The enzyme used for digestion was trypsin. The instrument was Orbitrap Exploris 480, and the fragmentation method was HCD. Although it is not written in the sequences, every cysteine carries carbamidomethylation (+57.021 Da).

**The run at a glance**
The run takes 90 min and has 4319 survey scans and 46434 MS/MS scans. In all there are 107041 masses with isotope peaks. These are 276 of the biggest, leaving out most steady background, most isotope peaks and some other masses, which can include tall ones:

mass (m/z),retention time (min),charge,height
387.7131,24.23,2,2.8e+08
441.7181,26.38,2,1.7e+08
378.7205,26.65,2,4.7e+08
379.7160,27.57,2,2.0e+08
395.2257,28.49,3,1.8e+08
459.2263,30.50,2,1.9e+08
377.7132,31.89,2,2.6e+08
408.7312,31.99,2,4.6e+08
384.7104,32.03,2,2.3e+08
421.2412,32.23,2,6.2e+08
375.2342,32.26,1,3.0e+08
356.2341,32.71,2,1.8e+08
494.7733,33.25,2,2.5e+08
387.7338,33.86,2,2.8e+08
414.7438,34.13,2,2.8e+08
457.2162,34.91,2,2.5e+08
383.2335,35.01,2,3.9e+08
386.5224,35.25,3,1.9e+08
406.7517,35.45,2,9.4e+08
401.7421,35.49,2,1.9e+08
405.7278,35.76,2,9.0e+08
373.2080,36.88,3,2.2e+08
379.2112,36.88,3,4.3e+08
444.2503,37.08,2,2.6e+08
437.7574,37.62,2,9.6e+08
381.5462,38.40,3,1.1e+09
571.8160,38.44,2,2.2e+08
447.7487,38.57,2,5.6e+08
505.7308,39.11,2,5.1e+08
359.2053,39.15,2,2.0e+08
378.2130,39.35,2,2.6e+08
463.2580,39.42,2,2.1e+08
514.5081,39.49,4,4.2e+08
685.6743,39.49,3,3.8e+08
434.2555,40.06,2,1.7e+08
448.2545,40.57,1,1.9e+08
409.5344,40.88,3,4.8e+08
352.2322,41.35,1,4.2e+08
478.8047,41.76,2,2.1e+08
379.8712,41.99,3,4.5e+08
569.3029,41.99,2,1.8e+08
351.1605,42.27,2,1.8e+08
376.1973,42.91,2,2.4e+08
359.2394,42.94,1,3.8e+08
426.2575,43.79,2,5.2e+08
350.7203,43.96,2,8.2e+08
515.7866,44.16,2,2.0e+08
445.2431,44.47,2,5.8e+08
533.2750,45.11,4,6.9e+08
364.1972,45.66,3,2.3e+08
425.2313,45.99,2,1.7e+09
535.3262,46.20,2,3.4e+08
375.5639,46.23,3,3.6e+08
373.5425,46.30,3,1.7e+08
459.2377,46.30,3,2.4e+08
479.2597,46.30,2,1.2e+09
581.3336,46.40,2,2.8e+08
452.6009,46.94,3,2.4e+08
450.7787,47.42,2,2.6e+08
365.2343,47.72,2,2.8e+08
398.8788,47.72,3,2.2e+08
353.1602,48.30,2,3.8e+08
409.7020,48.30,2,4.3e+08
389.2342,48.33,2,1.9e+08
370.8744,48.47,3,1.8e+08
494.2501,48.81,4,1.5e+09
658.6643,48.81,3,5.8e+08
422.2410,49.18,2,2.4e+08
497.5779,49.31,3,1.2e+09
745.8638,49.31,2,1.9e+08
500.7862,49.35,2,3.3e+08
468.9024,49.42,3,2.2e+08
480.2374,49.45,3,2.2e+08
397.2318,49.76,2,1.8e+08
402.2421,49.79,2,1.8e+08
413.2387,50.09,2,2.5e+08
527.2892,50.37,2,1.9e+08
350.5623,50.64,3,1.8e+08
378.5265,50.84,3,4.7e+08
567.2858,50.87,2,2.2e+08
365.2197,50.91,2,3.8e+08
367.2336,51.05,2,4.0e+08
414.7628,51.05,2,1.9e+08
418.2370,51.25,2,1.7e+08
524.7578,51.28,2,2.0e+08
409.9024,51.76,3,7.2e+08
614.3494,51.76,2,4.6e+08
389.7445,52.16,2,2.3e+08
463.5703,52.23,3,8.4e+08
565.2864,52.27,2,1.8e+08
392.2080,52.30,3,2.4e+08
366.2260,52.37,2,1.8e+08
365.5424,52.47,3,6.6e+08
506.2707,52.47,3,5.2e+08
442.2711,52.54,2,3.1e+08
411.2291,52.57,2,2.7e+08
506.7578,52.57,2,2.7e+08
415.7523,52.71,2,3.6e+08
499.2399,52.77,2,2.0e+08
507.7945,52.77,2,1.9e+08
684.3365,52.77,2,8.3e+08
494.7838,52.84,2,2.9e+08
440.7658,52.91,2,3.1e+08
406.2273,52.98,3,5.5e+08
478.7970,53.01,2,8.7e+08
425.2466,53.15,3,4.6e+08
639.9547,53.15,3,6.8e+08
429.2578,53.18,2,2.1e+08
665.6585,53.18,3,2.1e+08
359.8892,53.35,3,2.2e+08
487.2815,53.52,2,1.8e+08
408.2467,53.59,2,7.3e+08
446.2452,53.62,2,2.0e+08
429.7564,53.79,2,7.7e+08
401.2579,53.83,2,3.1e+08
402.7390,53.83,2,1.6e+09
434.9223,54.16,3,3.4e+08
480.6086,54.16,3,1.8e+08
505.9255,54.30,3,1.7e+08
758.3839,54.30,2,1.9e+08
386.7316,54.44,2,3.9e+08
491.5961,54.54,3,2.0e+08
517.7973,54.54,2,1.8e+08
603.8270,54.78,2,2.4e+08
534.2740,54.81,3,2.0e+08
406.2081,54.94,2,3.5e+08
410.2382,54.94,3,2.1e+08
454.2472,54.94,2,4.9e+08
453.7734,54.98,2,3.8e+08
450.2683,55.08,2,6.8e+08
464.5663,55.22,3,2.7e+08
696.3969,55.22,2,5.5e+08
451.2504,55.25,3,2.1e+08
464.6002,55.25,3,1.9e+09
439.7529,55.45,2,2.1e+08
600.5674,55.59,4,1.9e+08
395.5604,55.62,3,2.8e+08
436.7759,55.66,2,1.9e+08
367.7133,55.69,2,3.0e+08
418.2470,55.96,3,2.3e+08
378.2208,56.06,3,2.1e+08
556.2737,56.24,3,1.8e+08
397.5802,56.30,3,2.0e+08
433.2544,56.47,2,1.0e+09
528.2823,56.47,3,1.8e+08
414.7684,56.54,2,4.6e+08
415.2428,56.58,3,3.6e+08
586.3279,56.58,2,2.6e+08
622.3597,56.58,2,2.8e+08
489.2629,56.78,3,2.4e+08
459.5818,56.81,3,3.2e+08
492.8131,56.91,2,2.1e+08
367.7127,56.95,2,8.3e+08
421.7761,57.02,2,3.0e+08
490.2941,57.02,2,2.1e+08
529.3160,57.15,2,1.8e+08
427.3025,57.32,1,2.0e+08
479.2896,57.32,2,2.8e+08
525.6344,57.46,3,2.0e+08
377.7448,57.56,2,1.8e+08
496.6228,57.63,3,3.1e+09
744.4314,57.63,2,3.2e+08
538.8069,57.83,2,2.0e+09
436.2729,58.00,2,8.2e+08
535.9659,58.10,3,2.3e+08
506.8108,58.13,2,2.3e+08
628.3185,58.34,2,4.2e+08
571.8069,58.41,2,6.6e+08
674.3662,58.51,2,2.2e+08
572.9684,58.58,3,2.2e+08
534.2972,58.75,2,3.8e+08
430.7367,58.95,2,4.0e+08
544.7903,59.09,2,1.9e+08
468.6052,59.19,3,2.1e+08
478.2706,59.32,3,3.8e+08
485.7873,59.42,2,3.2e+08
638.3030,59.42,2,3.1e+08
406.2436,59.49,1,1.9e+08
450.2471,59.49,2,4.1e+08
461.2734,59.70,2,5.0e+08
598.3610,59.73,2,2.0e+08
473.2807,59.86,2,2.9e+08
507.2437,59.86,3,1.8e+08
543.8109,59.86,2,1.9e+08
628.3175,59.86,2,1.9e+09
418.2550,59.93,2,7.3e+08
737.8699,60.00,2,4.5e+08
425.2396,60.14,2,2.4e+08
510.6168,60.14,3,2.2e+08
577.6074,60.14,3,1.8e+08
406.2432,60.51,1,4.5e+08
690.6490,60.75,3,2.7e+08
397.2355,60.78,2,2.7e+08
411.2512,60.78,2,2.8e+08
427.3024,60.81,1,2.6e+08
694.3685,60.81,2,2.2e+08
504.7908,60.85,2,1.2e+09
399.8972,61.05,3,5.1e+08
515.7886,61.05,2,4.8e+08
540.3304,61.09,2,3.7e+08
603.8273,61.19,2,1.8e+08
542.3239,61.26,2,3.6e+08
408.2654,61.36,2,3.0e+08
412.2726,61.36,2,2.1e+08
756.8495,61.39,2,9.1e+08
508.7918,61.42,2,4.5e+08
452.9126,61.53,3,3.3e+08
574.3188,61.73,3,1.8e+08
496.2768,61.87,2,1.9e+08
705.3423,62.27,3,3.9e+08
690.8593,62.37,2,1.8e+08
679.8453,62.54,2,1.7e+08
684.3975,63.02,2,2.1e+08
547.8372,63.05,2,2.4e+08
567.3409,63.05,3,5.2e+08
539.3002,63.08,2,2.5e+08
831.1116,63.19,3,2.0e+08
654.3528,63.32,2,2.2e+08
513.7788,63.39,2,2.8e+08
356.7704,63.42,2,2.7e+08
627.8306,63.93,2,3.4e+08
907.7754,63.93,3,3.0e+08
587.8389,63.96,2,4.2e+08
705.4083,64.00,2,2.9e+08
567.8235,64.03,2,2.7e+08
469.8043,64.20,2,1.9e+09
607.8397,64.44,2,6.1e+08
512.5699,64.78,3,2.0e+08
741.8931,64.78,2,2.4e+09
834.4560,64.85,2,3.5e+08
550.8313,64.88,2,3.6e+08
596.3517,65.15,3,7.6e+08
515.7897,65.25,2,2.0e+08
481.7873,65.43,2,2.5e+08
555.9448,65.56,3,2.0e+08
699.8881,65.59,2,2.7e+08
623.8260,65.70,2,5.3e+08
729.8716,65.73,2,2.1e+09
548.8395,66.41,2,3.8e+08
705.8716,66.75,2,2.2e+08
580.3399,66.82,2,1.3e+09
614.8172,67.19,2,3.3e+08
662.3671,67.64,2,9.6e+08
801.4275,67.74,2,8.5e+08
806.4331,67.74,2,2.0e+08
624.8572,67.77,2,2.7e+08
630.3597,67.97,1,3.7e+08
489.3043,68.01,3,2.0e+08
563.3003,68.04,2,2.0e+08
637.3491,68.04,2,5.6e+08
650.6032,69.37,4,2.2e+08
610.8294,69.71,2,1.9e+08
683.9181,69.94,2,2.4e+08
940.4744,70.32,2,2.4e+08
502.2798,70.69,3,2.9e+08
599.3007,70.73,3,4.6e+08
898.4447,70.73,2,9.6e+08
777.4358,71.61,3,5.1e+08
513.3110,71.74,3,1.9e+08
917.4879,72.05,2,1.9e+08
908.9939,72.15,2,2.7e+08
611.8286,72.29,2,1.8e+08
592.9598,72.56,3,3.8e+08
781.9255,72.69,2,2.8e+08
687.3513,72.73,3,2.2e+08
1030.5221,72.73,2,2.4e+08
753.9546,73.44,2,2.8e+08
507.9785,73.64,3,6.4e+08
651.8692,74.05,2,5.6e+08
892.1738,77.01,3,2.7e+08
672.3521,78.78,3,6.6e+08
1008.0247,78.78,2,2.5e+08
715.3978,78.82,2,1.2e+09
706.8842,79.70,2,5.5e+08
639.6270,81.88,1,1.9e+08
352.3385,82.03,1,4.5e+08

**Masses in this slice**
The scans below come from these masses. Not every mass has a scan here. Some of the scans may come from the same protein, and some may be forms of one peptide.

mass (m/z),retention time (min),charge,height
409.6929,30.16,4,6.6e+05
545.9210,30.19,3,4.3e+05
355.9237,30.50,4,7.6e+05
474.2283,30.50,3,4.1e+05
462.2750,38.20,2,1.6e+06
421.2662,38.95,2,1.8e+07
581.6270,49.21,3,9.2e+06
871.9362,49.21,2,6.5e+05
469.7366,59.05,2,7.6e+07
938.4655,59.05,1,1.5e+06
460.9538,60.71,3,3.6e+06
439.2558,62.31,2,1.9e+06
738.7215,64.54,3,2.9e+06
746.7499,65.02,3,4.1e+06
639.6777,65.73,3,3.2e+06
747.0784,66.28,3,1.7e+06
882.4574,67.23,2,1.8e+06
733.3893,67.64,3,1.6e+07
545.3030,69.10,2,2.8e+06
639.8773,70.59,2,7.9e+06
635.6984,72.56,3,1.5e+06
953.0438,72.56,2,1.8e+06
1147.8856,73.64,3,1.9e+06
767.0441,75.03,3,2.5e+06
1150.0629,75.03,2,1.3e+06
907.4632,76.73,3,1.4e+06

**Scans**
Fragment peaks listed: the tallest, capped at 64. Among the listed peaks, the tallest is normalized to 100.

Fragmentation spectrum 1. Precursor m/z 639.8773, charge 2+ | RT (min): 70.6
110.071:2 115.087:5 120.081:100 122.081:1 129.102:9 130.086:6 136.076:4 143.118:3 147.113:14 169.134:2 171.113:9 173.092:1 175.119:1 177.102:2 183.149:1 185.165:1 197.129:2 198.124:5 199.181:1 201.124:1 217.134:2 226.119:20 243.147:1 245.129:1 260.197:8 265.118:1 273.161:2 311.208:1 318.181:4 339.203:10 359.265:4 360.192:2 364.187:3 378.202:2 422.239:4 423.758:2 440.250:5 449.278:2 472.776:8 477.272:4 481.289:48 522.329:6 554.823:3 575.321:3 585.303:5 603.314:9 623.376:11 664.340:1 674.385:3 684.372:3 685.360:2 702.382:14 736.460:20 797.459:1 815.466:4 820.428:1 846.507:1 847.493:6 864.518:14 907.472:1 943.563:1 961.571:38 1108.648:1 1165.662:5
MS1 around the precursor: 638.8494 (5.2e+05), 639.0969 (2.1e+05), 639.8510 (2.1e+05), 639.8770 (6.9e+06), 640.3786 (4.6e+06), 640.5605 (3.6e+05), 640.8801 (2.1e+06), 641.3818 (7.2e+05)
Peptide call: LGFPQLTYVIK, high
Interpreted peaks: Imm-F (120.081) | y1-H2O (129.102) | y1-NH3 (130.086) | Imm-Y (136.076) | a2 (143.118) | y1 (147.113) | b2 (171.113) | internal PQ-CO (198.124) | internal FP-CO (217.134) | internal PQ (226.119) | internal FP (245.129) | y2 (260.197) | internal TY (265.118) | b3 (318.181) | internal PQL (339.203) | y3 (359.265) | internal LTY-H2O (360.192) | internal TYV (364.187) | internal LTY (378.202) | y7-H2O++ (423.758) | internal PQLT (440.250) | y8-NH3++ (472.776) | internal LTYV (477.272) | y8++ (481.289) | y4 (522.329) | y9++ (554.823) | internal PQLTY (603.314) | y5 (623.376) | internal PQLTYV (702.382) | y6 (736.460) | y7-H2O (846.507) | y7-NH3 (847.493) | y7 (864.518) | y8-H2O (943.563) | y8 (961.571) | y9 (1108.648) | y10 (1165.662)

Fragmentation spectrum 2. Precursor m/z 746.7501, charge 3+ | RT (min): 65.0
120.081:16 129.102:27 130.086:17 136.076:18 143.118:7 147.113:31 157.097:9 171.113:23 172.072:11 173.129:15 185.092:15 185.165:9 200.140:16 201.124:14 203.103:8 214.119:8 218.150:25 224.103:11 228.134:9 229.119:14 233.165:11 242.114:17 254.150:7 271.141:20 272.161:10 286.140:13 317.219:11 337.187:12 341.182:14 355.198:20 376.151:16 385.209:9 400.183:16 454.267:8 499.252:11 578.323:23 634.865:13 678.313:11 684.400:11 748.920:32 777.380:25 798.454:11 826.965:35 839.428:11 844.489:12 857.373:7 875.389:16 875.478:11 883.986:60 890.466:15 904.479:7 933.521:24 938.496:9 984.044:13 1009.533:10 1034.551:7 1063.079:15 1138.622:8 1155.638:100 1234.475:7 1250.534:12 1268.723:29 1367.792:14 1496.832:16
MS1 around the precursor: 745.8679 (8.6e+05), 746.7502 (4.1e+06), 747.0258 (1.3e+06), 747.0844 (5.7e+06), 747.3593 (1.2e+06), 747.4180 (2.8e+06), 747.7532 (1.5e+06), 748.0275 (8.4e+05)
Peptide call: IGTTVNGVEVLPVDRLEEVAK, high
Interpreted peaks: y1-H2O (129.102) | y1-NH3 (130.086) | a2 (143.118) | y1 (147.113) | internal GV (157.097) | b2 (171.113) | internal NG (172.072) | internal TT-H2O (185.092) | y2-H2O (200.140) | y2-NH3 (201.124) | internal TT (203.103) | internal VN (214.119) | y2 (218.150) | internal VE (229.119) | b3-H2O (254.150) | internal VNG (271.141) | b3 (272.161) | internal GVE (286.140) | y3 (317.219) | b4-H2O (355.198) | internal GVEV (385.209) | internal NGVE (400.183) | b5-H2O (454.267) | y10++ (578.323) | y11++ (634.865) | y12++ (684.400) | y13++ (748.920) | y14++ (798.454) | y15++ (826.965) | y7 (844.489) | y16-NH3++ (875.478) | y16++ (883.986) | y17++ (933.521) | y18++ (984.044) | y20++ (1063.079) | y10 (1155.638) | y11 (1268.723) | y12 (1367.792) | y13 (1496.832)
Likely also present: YDSTHGTLPYDVIVEDGVMK/3 at m/z 747.02, with y6 (678.313) | y7 (777.380) | b8 (875.389) | y8 (890.466) | b11 (1250.534)

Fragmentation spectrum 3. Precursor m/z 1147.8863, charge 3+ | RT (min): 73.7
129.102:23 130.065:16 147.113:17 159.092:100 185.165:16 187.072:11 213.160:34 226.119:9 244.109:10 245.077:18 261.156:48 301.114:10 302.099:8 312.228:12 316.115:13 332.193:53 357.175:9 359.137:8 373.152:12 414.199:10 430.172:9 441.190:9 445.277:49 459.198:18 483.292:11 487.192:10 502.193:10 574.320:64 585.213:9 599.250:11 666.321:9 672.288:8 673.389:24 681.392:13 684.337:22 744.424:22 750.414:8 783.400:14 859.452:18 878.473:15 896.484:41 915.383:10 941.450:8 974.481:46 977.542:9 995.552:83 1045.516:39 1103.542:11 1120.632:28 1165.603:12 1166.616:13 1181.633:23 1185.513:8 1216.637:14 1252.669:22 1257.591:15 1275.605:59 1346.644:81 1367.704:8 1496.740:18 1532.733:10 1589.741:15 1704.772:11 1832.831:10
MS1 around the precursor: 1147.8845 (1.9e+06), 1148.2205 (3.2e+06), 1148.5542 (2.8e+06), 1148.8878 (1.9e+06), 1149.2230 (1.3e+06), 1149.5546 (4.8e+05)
Peptide call: VLVGGGPTSQVWADEIGADGWAETADDAVELANK, high
Interpreted peaks: y1-H2O (129.102) | y1 (147.113) | Imm-W (159.092) | a2 (185.165) | internal AD (187.072) | b2 (213.160) | internal GW (244.109) | internal DE (245.077) | y2 (261.156) | internal GADG (301.114) | internal ADD (302.099) | b3 (312.228) | internal ADE (316.115) | y3 (332.193) | internal IGAD (357.175) | internal DGW (359.137) | internal WAD (373.152) | internal PTSQ (414.199) | internal ADGW (430.172) | y4 (445.277) | b6 (483.292) | internal WADE (502.193) | y5 (574.320) | y6 (673.389) | b8 (681.392) | y7 (744.424) | b9-H2O (750.414) | y8 (859.452) | b10-H2O (878.473) | b10 (896.484) | y9 (974.481) | b11-H2O (977.542) | b11 (995.552) | y10 (1045.516) | b12 (1181.633) | b13 (1252.669) | y12-H2O (1257.591) | y12 (1275.605) | y13 (1346.644) | b14 (1367.704) | b15 (1496.740) | y14 (1532.733) | y15 (1589.741) | y16 (1704.772) | y18 (1832.831)

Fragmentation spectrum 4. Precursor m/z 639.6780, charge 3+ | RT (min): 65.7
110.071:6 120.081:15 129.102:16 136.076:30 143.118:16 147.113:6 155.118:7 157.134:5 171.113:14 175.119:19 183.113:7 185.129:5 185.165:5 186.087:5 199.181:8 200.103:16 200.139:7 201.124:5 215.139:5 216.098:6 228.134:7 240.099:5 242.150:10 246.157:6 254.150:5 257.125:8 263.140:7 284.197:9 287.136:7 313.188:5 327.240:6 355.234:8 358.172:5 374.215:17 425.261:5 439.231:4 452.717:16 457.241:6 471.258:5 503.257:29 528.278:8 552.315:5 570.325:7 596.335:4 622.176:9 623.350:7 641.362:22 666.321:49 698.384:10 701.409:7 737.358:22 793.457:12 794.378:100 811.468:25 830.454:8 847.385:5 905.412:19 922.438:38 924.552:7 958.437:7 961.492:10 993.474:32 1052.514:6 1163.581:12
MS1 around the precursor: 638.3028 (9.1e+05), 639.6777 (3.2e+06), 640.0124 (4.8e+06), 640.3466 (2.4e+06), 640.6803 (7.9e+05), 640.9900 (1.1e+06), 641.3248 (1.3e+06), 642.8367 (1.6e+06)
Peptide call: IGIASQALGIAQGAYEQAR, high
Interpreted peaks: Imm-Y (136.076) | a2 (143.118) | internal IA-CO (157.134) | b2 (171.113) | y1 (175.119) | internal IA (185.129) | internal QG (186.087) | internal QA (200.103) | internal SQ (216.098) | internal GIA (242.150) | y2 (246.157) | internal AQG (257.125) | b3 (284.197) | internal ASQ (287.136) | internal QAL (313.188) | a4 (327.240) | b4 (355.234) | internal ASQA (358.172) | y3 (374.215) | y8-H2O++ (452.717) | y4 (503.257) | b6-H2O (552.315) | b6 (570.325) | b7-H2O (623.350) | b7 (641.362) | y5 (666.321) | y6 (737.358) | b9-H2O (793.457) | y7 (794.378) | b9 (811.468) | y8-NH3 (905.412) | y8 (922.438) | b10 (924.552) | y9 (993.474) | y11 (1163.581)

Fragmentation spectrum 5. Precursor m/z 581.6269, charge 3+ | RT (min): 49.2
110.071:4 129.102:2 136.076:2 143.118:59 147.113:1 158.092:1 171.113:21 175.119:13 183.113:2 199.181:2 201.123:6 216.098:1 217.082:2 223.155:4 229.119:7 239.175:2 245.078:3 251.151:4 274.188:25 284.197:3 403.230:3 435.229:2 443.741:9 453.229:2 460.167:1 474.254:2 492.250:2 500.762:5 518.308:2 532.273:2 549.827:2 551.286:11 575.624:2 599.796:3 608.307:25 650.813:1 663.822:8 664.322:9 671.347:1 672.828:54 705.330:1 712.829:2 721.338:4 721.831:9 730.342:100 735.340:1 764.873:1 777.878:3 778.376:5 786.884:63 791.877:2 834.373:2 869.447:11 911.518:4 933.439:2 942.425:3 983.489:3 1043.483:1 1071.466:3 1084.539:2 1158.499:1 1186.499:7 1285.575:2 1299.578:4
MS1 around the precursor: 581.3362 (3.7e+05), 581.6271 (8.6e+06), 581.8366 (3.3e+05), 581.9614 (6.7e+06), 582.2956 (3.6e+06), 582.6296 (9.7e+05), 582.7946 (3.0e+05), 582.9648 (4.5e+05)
Peptide call: GLLDENTNPTREEVR, high
Interpreted peaks: a2 (143.118) | y1-NH3 (158.092) | b2 (171.113) | y1 (175.119) | internal LD-CO (201.123) | internal NT (216.098) | internal DE-CO (217.082) | internal LD (229.119) | internal DE (245.078) | y2 (274.188) | b3 (284.197) | y3 (403.230) | y7-NH3++ (435.229) | y7++ (443.741) | internal DENT (460.167) | y8-NH3++ (492.250) | y8++ (500.762) | y4 (532.273) | y9++ (551.286) | prec-H2O+++ (575.624) | y10-NH3++ (599.796) | y10++ (608.307) | y11-H2O++ (663.822) | y11-NH3++ (664.322) | y5-NH3 (671.347) | y11++ (672.828) | y12-H2O++ (721.338) | y12-NH3++ (721.831) | y12++ (730.342) | b13++ (735.340) | y13-H2O++ (777.878) | y13-NH3++ (778.376) | y13++ (786.884) | y7-NH3 (869.447) | y8-NH3 (983.489) | y9-NH3 (1084.539)

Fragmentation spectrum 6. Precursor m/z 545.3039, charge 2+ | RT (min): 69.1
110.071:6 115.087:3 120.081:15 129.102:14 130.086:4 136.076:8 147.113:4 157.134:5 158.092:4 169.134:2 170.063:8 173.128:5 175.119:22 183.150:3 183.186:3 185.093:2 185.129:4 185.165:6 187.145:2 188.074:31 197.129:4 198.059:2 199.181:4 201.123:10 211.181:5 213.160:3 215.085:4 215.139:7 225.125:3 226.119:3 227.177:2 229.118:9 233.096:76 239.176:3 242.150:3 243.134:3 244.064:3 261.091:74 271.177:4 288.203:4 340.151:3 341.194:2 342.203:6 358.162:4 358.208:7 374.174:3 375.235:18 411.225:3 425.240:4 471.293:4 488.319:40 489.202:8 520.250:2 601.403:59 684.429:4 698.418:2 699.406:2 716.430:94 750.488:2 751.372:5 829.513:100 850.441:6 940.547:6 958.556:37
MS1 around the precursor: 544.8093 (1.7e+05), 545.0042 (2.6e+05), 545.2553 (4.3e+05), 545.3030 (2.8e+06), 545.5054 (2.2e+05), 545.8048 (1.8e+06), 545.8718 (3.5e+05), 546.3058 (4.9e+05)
Peptide call: MEIDILSLR, high
Interpreted peaks: y1-NH3 (158.092) | internal LS-CO (173.128) | y1 (175.119) | internal IL-CO (199.181) | internal LS (201.123) | internal EI-CO (215.139) | internal EI-H2O (225.125) | internal IL (227.177) | internal ID (229.118) | a2 (233.096) | internal EI (243.134) | b2 (261.091) | y2-NH3 (271.177) | y2 (288.203) | internal EID-H2O (340.151) | internal IDI (342.203) | internal EID (358.162) | y3-NH3 (358.208) | b3 (374.174) | y3 (375.235) | y4-NH3 (471.293) | y4 (488.319) | b4 (489.202) | y5 (601.403) | y6-H2O (698.418) | y6-NH3 (699.406) | y6 (716.430) | y7 (829.513) | y8-H2O (940.547) | y8 (958.556)

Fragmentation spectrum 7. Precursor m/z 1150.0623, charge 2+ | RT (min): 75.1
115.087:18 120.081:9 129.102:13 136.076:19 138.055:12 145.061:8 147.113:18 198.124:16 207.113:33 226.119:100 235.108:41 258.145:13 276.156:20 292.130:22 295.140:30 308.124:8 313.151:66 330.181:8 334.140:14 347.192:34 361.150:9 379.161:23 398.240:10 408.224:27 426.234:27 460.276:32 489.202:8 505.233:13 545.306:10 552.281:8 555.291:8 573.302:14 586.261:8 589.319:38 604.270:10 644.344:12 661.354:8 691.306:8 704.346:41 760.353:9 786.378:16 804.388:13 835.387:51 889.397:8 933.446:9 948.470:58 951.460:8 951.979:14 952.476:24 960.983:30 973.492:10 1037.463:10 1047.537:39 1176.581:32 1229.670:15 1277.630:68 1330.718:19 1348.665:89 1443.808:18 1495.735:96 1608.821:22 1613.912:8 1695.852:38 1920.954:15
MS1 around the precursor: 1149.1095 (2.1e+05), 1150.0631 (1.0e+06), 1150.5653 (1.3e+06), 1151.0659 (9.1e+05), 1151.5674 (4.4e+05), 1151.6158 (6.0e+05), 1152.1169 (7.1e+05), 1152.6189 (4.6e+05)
Peptide call: AYGSPQSLFATEVLMDELAEK, high
Interpreted peaks: Imm-F (120.081) | y1-H2O (129.102) | Imm-Y (136.076) | internal GS (145.061) | y1 (147.113) | internal PQ-CO (198.124) | a2 (207.113) | internal PQ (226.119) | b2 (235.108) | y2-H2O (258.145) | y2 (276.156) | b3 (292.130) | internal SPQ-H2O (295.140) | internal YGS (308.124) | internal SPQ (313.151) | y3 (347.192) | b4-H2O (361.150) | b4 (379.161) | internal PQSL (426.234) | y4 (460.276) | internal LMDE (489.202) | internal PQSLF (573.302) | b6-H2O (586.261) | y5 (589.319) | b6 (604.270) | internal PQSLFA (644.344) | b7 (691.306) | y6 (704.346) | b8-H2O (786.378) | b8 (804.388) | y7 (835.387) | b9-H2O (933.446) | y8 (948.470) | b9 (951.460) | y17-H2O++ (951.979) | y17-NH3++ (952.476) | y17++ (960.983) | y9 (1047.537) | y10 (1176.581) | y11 (1277.630) | y12 (1348.665) | y13 (1495.735) | y14 (1608.821) | y15 (1695.852) | y17 (1920.954)

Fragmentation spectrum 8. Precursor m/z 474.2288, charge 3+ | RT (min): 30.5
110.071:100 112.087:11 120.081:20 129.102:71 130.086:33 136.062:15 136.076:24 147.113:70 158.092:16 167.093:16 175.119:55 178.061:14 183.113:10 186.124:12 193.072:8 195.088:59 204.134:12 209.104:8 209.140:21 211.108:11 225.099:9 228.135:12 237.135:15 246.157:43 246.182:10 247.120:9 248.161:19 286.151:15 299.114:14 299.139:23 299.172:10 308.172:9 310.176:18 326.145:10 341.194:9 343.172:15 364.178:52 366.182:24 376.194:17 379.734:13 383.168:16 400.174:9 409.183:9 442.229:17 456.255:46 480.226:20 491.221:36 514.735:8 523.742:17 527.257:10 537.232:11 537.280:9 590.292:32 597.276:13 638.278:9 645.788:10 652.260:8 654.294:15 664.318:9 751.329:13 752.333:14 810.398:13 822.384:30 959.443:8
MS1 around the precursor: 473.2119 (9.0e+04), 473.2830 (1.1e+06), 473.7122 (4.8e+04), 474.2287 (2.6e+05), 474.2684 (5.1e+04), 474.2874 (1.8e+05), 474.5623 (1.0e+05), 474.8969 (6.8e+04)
Peptide call: LNFSHGTHGEHGK, high
Interpreted peaks: Imm-H (110.071) | Imm-F (120.081) | y1-H2O (129.102) | y1-NH3 (130.086) | y1 (147.113) | y2-H2O (186.124) | y2 (204.134) | b2-NH3 (211.108) | b2 (228.135) | y3 (341.194) | internal SHGT (383.168) | y9++ (480.226) | y10-H2O++ (514.735) | y10++ (523.742) | y5 (527.257) | y11++ (597.276) | y12-NH3++ (645.788) | y12++ (654.294) | y6 (664.318) | y8 (822.384) | y9 (959.443)

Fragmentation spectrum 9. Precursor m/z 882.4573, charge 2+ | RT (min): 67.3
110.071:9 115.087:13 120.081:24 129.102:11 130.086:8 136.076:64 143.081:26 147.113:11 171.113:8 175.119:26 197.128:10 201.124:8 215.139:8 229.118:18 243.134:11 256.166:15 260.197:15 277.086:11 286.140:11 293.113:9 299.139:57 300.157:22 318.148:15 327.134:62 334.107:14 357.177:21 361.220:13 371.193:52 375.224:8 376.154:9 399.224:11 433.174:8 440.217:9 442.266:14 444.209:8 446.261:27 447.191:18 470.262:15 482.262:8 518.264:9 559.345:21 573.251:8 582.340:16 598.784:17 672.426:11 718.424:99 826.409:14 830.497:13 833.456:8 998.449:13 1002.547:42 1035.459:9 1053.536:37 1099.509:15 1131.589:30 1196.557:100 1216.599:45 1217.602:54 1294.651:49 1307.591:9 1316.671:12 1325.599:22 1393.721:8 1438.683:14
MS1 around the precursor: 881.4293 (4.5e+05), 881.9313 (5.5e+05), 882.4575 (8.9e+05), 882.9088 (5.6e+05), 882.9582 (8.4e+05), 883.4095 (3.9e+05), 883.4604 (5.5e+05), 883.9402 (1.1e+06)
Peptide call: AALDVYEGDSALIADIK, high
Interpreted peaks: a2 (115.087) | y1-H2O (129.102) | y1-NH3 (130.086) | Imm-Y (136.076) | b2 (143.081) | y1 (147.113) | b3 (256.166) | y2 (260.197) | internal ALD (300.157) | b4 (371.193) | y3 (375.224) | internal ALDV (399.224) | a5 (442.266) | y4 (446.261) | b5 (470.262) | y5 (559.345) | y6 (672.426) | y8 (830.497) | y10 (1002.547) | y11 (1131.589) | y12 (1294.651) | y13 (1393.721)

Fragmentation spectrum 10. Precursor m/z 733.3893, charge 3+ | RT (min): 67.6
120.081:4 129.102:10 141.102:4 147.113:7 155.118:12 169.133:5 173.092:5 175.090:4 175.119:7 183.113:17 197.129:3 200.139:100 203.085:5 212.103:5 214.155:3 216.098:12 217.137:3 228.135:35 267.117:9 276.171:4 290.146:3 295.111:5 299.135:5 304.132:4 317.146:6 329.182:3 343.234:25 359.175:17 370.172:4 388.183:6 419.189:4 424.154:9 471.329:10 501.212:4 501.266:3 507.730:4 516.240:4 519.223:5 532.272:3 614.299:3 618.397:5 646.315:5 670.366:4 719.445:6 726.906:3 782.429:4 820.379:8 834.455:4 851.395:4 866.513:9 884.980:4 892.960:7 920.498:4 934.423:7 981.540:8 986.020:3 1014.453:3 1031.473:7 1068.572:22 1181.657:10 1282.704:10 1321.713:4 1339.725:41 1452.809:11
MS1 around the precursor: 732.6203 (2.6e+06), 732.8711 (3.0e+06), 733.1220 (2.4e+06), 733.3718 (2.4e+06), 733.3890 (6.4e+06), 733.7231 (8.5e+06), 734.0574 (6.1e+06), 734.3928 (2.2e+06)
Peptide call: NLMATSQIGTLSDFTFKPVK, high
Interpreted peaks: Imm-F (120.081) | y1-H2O (129.102) | y1 (147.113) | internal PV-CO (169.133) | internal AT (173.092) | internal MA-CO (175.090) | internal PV (197.129) | a2 (200.139) | internal MA (203.085) | internal SQ (216.098) | b2 (228.135) | internal FK (276.171) | internal TSQ-H2O (299.135) | internal MAT (304.132) | internal TSQ (317.146) | internal SQI (329.182) | y3 (343.234) | b3 (359.175) | internal ATSQ (388.183) | y4 (471.329) | y5 (618.397) | y12++ (670.366) | y6 (719.445) | y13++ (726.906) | y14-NH3++ (782.429) | y15++ (834.455) | y7 (866.513) | y16++ (884.980) | y17++ (920.498) | y8 (981.540) | y18++ (986.020) | y9 (1068.572) | y10 (1181.657) | y11 (1282.704) | y12-H2O (1321.713) | y12 (1339.725) | y13 (1452.809)
Likely also present: MYELLAEHKPMIVLDIPNSSNLEDR/4 at m/z 732.62, with y1 (175.119) | y2 (290.146) | b2 (295.111) | y3 (419.189) | b3 (424.154) | y4 (532.272) | y5 (646.315) | y7 (820.379) | y8 (934.423) | y9 (1031.473)

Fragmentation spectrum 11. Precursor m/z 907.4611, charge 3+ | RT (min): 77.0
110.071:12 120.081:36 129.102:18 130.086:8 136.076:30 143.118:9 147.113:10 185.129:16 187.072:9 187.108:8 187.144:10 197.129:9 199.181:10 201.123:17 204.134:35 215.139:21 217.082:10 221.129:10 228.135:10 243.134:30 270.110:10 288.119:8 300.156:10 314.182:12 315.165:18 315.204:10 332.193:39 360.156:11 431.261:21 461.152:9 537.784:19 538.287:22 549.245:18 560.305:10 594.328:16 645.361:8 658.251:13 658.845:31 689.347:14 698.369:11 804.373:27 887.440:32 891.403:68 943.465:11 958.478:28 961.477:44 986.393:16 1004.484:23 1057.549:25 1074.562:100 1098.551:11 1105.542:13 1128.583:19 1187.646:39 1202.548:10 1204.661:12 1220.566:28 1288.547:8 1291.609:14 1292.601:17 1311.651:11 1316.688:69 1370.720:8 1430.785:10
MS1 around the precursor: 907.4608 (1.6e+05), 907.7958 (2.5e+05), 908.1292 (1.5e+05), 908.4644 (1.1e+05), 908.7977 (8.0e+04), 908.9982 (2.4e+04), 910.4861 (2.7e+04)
Peptide call: TFYHPTTLLIEIADTLSDEEVQGK, high
Interpreted peaks: Imm-H (110.071) | Imm-F (120.081) | y1-H2O (129.102) | y1-NH3 (130.086) | Imm-Y (136.076) | y1 (147.113) | internal IA (185.129) | internal AD (187.072) | y2-NH3 (187.108) | internal TL-CO (187.144) | internal TL-H2O (197.129) | internal LS (201.123) | y2 (204.134) | internal TL (215.139) | internal DT (217.082) | a2 (221.129) | internal VQ (228.135) | internal IE (243.134) | internal ADT-H2O (270.110) | internal ADT (288.119) | internal PTT (300.156) | y3-H2O (314.182) | y3-NH3 (315.165) | y3 (332.193) | y4 (431.261) | internal SDEE (461.152) | b9++ (537.784) | b9++ M+1 (538.287) | b4 (549.245) | y5 (560.305) | b10++ (594.328) | b11++ (658.845) | y6 (689.347) | y7 (804.373) | y8 (891.403) | b8-H2O (943.465) | b8 (961.477) | y9 (1004.484) | b9 (1074.562) | y10 (1105.542) | b10 (1187.646) | y11-H2O (1202.548) | y11 (1220.566) | y12 (1291.609) | y12 M+1 (1292.601) | b11 (1316.688)

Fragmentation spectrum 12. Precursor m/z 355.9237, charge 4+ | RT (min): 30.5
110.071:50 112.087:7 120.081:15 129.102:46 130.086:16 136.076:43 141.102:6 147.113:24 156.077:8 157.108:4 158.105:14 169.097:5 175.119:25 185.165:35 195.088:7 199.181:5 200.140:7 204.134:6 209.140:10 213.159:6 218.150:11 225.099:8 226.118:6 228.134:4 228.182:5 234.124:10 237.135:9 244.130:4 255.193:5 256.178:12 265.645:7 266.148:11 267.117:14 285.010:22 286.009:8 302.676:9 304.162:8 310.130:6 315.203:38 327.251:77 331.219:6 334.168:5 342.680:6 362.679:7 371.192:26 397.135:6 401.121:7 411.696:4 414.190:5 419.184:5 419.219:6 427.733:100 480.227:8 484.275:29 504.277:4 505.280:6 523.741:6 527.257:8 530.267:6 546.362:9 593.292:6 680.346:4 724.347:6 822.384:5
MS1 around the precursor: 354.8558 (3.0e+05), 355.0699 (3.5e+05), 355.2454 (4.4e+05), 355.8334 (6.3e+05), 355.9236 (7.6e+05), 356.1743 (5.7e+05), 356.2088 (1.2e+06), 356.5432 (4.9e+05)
Same neutral mass as scan 8, at another charge and at about the same time. Recurring here: scan 8's b2, y1, y2, y5, y8, y9++ and y10++.
Peptide call: LNFSHGTHGEHGK, high
Interpreted peaks: Imm-H (110.071) | Imm-F (120.081) | y1-H2O (129.102) | y1-NH3 (130.086) | y1 (147.113) | a2 (200.140) | y2 (204.134) | b2 (228.134) | y8++ (411.696) | y9++ (480.227) | y10++ (523.741) | y5 (527.257) | y8 (822.384)

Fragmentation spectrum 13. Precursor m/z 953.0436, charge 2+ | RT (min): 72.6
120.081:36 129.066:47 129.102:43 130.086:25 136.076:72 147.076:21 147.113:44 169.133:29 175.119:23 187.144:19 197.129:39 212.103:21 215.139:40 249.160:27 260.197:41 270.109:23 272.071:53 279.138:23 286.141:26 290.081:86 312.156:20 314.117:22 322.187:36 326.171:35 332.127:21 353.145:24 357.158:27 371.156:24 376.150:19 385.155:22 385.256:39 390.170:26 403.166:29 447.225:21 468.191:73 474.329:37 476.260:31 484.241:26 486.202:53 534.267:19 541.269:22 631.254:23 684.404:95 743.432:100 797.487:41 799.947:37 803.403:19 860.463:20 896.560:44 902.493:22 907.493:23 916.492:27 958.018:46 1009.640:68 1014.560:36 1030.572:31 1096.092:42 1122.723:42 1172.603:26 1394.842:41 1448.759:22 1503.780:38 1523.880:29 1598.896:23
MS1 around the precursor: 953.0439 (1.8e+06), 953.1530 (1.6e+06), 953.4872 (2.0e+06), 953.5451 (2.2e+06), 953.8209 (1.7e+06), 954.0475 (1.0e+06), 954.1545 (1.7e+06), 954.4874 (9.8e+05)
Peptide call: ANPVEGSQIIVIPLGELR, fairly high
Interpreted peaks: y1 (175.119) | y6 (684.404) | y7 (797.487) | y8 (896.560) | y9 (1009.640) | y10 (1122.723) | y13 (1394.842) | y14 (1523.880)
Likely also present: ECLTYYLTSQPFDRLNIPGDTLLK/3 at m/z 953.15, with y1 (147.113) | y2 (260.197) | b2 (290.081) | b3 (403.166) | y4 (474.329) | y7 (743.432) | y14 (1598.896)

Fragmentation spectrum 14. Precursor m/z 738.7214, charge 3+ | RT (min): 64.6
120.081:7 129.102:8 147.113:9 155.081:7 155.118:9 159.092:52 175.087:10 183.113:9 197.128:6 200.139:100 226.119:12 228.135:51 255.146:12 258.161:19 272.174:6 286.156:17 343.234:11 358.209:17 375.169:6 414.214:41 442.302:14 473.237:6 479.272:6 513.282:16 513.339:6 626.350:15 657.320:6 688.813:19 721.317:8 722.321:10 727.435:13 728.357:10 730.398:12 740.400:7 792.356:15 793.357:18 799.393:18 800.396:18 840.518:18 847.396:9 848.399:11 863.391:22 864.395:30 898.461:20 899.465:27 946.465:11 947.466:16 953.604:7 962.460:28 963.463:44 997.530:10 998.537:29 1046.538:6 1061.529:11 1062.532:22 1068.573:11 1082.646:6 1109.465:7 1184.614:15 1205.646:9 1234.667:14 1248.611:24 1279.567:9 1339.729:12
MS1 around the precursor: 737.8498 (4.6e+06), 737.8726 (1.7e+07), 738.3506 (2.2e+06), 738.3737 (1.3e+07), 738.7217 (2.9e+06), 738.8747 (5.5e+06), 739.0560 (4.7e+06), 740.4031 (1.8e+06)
Relative to scan 10, the neutral mass is about 16.00 Da heavier. The peaks in common include that scan's b2, y1, y3, y9 and y12. Shifted by that mass: that scan's b3 to 375.169.
Peptide call: NLM(ox)ATSQIGTLSDFTFKPVK, fairly high
Interpreted peaks: Imm-F (120.081) | y1-H2O (129.102) | y1 (147.113) | a2 (200.139) | b2 (228.135) | y3 (343.234) | b3 (375.169) | y9 (1068.573) | y12 (1339.729)
Likely also present: FTM(ox)ELIDVAPVVK/2 at m/z 739.40, with y4 (442.302) | y5 (513.339) | y7 (727.435) | y8 (840.518) | y9 (953.604) | y10 (1082.646)

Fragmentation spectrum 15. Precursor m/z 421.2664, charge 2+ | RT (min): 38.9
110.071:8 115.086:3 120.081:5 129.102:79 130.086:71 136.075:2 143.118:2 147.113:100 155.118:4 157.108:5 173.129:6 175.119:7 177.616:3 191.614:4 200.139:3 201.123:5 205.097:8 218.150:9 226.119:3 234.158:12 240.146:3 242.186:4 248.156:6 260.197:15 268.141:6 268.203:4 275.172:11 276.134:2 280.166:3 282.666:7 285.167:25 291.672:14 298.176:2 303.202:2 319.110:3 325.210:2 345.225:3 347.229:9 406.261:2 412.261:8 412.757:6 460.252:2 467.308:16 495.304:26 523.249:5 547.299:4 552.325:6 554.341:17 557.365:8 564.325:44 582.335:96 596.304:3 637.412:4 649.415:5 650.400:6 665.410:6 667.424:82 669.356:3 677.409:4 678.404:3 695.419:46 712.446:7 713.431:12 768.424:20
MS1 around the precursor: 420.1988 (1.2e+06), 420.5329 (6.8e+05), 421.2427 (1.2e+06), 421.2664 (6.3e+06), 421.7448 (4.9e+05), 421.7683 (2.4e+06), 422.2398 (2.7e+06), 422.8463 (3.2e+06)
Peptide call: not identified

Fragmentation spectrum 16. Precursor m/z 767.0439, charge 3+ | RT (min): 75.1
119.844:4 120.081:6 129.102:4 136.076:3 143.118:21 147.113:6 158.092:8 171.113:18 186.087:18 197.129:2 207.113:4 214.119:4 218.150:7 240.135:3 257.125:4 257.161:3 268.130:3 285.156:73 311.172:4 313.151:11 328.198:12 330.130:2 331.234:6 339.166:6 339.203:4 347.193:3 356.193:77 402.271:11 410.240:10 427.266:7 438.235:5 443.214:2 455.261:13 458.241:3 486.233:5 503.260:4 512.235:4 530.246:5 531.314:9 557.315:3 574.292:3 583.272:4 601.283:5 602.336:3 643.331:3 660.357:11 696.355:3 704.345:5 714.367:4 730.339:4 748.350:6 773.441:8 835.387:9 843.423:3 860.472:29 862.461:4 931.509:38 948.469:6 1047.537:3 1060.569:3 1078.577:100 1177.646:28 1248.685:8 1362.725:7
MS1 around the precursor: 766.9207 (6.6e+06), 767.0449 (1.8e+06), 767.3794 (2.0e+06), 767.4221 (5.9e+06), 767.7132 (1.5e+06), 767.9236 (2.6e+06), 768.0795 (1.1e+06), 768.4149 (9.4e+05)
The same neutral mass as scan 7, in a different charge state and at about the same time. Recurring here: that scan's y1, y3, y6, y7, y8 and y9.
Peptide call: AYGSPQSLFATEVLMDELAEK, fairly high
Interpreted peaks: Imm-F (120.081) | y1-H2O (129.102) | Imm-Y (136.076) | y1 (147.113) | a2 (207.113) | y3 (347.193) | y6 (704.345) | y7 (835.387) | y8 (948.469) | y9 (1047.537)
Likely also present: AVNAVFASIEEALAK/2 at m/z 766.92, with b2 (171.113) | y2 (218.150) | b3 (285.156) | y3 (331.234) | b4 (356.193) | y4 (402.271) | b5 (455.261) | y5 (531.314) | y6 (660.357) | y7 (773.441) | y8 (860.472) | y9 (931.509) | y10 (1078.577) | y11 (1177.646) | y12 (1248.685) | y13 (1362.725)

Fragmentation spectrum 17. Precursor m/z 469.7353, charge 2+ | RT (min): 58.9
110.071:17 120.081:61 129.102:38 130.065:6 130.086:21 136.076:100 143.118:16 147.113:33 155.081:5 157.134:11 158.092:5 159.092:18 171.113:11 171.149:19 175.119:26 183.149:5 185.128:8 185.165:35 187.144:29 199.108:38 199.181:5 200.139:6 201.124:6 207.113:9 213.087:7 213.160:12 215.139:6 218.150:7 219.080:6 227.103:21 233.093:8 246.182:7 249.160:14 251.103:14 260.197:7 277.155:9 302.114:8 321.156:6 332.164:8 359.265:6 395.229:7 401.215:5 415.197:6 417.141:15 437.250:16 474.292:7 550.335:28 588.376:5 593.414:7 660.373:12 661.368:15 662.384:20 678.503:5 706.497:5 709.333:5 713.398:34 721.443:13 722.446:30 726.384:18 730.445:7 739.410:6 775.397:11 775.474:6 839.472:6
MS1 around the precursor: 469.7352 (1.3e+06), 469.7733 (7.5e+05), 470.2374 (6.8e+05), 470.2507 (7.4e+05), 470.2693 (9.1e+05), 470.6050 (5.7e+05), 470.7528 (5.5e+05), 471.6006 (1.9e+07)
Peptide call: YDWDLVK, high
Interpreted peaks: y1-H2O (129.102) | y1-NH3 (130.086) | Imm-Y (136.076) | y1 (147.113) | Imm-W (159.092) | y2 (246.182) | a2 (251.103) | y3 (359.265) | internal WDL (415.197) | internal DWD (417.141) | y4 (474.292) | y5 (660.373) | y6 (775.397)

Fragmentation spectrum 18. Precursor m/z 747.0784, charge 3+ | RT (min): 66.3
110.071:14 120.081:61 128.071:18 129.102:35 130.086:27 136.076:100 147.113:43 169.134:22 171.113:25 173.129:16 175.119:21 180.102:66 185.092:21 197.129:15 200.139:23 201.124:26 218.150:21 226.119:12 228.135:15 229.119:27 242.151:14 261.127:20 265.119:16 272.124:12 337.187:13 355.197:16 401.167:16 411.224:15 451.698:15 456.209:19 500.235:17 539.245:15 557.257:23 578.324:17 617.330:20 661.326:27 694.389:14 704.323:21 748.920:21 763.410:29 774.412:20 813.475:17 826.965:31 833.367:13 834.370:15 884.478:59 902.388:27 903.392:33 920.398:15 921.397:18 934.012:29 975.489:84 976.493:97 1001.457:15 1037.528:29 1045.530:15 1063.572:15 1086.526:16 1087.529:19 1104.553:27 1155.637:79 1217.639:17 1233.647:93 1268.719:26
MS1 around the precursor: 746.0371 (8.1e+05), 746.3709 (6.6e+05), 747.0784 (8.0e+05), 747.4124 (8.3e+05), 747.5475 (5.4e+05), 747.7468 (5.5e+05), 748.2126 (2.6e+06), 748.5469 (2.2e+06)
Compared with scan 2, the neutral mass is about 0.98 Da heavier. The peaks in common include that scan's b2, y1, y2, y10, y10++, y11, y13++ and y15++. Shifted by that mass, divided by the ion's charge: scan 2's y16++ to 884.478, y17++ to 934.012, y20++ to 1063.572.
Peptide call: IGTTVN(deam)GVEVLPVDRLEEVAK, high
Interpreted peaks: y1-H2O (129.102) | y1-NH3 (130.086) | y1 (147.113) | b2 (171.113) | y2-H2O (200.139) | y2-NH3 (201.124) | y2 (218.150) | internal VN(deam)G (272.124) | b4-H2O (355.197) | internal N(deam)GVE (401.167) | y10++ (578.324) | y13++ (748.920) | y15++ (826.965) | y16++ (884.478) | y17++ (934.012) | y20++ (1063.572) | y10 (1155.637) | y11 (1268.719)

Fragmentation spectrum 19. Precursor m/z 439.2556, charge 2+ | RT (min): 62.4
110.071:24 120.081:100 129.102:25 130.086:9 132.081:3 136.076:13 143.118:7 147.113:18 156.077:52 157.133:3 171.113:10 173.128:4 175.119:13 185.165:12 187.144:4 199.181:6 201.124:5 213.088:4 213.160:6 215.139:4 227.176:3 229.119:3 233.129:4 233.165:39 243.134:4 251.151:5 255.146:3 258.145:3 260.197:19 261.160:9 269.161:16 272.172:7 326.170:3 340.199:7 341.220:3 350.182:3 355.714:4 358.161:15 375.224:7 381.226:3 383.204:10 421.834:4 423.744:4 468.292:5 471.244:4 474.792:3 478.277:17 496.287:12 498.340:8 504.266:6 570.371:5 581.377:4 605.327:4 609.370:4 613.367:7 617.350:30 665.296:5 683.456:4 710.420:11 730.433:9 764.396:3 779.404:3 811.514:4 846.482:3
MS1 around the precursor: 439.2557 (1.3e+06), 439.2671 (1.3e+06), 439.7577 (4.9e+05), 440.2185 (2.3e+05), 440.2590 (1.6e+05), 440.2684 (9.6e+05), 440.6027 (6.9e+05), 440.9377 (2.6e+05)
Peptide call: FLLEDLK, high
Interpreted peaks: Imm-F (120.081) | y1-H2O (129.102) | y1-NH3 (130.086) | y1 (147.113) | a2 (233.165) | y2 (260.197) | b2 (261.160) | internal LED (358.161) | y3 (375.224) | internal LLED (471.244) | y4 (504.266) | y5 (617.350) | y6 (730.433)

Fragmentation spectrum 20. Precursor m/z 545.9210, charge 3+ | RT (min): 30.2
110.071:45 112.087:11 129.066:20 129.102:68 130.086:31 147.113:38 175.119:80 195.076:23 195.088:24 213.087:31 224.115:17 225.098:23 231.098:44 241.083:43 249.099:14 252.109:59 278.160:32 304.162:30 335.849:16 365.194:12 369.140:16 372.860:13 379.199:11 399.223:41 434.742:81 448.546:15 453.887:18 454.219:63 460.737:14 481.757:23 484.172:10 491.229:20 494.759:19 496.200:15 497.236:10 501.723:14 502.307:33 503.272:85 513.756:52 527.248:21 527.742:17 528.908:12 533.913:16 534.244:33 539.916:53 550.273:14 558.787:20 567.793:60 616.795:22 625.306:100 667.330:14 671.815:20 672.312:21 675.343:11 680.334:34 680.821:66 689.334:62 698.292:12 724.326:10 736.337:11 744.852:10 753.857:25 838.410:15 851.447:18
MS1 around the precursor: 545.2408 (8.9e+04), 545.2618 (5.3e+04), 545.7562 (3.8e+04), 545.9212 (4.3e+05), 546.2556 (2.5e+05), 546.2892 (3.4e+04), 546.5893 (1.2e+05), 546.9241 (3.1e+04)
Peptide call: EEQDEHALESHRR, high
Interpreted peaks: Imm-H (110.071) | Imm-R-NH3 (112.087) | y1 (175.119) | internal SH (225.098) | a2 (231.098) | b2-H2O (241.083) | y4++ (278.160) | b3-H2O (369.140) | y6++ (399.223) | y7++ (434.742) | b4-H2O (484.172) | y8-NH3++ (494.759) | y8++ (503.272) | prec-H2O+++ (539.916) | y9-H2O++ (558.787) | y9++ (567.793) | y10-NH3++ (616.795) | y10++ (625.306) | y5-NH3 (667.330) | y11-H2O++ (680.334) | y11-NH3++ (680.821) | y11++ (689.334) | y12-H2O++ (744.852) | y12++ (753.857) | y7-NH3 (851.447)

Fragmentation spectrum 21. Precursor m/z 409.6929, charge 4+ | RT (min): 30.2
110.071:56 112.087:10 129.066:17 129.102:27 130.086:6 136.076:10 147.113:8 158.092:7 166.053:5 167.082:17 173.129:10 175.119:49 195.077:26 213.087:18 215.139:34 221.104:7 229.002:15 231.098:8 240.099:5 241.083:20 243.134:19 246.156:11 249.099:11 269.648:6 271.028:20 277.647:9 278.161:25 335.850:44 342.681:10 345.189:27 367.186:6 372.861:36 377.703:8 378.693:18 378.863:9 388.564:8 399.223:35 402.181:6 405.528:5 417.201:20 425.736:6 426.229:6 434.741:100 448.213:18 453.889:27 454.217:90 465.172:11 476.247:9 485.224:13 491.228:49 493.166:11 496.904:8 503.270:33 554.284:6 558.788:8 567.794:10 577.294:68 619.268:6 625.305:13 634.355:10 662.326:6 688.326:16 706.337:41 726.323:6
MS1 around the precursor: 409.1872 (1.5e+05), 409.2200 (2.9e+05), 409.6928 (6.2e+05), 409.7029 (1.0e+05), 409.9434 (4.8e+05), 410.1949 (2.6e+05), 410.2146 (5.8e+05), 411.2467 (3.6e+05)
Same neutral mass as scan 20, in a different charge state and at about the same time. The peaks in common include that scan's y1, y4++, y6++, y7++, y8++, y9++ and y10++.
Peptide call: EEQDEHALESHRR, high
Interpreted peaks: Imm-H (110.071) | Imm-R-NH3 (112.087) | y1-NH3 (158.092) | y1 (175.119) | a2 (231.098) | b2-H2O (241.083) | y4-NH3++ (269.648) | y4++ (278.161) | y8+++ (335.850) | y5++ (342.681) | y9+++ (378.863) | y6++ (399.223) | y10+++ (417.201) | y7-H2O++ (425.736) | y7-NH3++ (426.229) | y7++ (434.741) | y8++ (503.270) | y9-H2O++ (558.788) | y9++ (567.794) | y10++ (625.305)

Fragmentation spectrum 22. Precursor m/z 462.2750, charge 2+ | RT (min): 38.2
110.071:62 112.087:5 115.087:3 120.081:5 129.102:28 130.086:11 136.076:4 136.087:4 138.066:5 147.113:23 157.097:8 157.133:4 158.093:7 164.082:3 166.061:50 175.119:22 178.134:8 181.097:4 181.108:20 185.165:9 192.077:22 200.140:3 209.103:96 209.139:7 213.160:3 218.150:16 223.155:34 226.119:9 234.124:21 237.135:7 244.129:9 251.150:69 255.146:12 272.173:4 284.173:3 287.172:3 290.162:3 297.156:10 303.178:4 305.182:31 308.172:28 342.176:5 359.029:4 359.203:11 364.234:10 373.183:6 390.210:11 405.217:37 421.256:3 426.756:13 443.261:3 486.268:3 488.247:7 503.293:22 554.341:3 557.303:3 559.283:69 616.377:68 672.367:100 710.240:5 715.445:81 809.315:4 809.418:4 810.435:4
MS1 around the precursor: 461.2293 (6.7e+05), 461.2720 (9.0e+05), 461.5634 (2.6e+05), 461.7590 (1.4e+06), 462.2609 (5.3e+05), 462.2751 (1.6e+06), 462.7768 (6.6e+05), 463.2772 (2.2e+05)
Peptide call: AHVILSGAR, high
Interpreted peaks: Imm-H (110.071) | Imm-R-NH3 (112.087) | y1-NH3 (158.093) | y1 (175.119) | a2 (181.108) | b2 (209.103) | b3-H2O (290.162) | y3 (303.178) | b3 (308.172) | y4-NH3 (373.183) | y4 (390.210) | b4 (421.256) | y8++ (426.756) | y5-NH3 (486.268) | y5 (503.293) | y6 (616.377) | y7 (715.445)

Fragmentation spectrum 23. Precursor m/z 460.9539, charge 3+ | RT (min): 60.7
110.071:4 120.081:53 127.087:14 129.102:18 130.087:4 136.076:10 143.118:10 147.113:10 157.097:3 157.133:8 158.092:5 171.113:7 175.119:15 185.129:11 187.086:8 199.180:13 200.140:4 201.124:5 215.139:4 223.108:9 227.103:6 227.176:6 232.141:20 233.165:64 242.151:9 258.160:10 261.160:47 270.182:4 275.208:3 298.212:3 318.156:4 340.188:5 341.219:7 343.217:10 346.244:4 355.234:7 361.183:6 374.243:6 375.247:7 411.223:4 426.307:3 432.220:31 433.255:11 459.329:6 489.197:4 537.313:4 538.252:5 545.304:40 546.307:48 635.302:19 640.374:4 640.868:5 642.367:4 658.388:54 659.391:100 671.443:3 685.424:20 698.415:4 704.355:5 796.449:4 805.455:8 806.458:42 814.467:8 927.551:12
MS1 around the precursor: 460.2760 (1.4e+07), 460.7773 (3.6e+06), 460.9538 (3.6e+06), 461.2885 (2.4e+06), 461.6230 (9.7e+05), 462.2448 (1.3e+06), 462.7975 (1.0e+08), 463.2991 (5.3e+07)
Peptide call: VGLAILEPEIAKK, fairly high
Interpreted peaks: a2 (129.102) | y1-NH3 (130.087) | y1 (147.113) | b2 (157.097) | b3 (270.182) | y2 (275.208) | b4 (341.219) | y6++ (343.217) | y3 (346.244) | y4 (459.329) | y6 (685.424) | y7-H2O (796.449) | y7 (814.467) | y8 (927.551)

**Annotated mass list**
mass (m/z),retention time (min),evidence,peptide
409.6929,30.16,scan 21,EEQDEHALESHRR
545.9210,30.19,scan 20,EEQDEHALESHRR
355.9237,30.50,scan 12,LNFSHGTHGEHGK
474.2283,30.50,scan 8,LNFSHGTHGEHGK
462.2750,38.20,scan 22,AHVILSGAR
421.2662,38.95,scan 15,unknown
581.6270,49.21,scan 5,GLLDENTNPTREEVR
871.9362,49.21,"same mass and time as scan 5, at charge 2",GLLDENTNPTREEVR
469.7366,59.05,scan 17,YDWDLVK
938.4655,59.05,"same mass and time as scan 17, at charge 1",YDWDLVK
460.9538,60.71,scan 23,VGLAILEPEIAKK
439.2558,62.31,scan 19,FLLEDLK
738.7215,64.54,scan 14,NLM(ox)ATSQIGTLSDFTFKPVK
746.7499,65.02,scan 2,IGTTVNGVEVLPVDRLEEVAK
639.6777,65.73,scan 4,IGIASQALGIAQGAYEQAR
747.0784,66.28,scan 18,IGTTVN(deam)GVEVLPVDRLEEVAK
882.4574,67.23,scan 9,AALDVYEGDSALIADIK
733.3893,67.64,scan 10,NLMATSQIGTLSDFTFKPVK
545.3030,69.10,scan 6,MEIDILSLR
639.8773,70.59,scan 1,LGFPQLTYVIK
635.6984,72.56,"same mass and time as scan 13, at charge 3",ANPVEGSQIIVIPLGELR
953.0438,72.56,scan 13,ANPVEGSQIIVIPLGELR
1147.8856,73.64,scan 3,VLVGGGPTSQVWADEIGADGWAETADDAVELANK
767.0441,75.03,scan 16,AYGSPQSLFATEVLMDELAEK
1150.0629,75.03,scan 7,AYGSPQSLFATEVLMDELAEK
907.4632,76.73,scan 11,TFYHPTTLLIEIADTLSDEEVQGK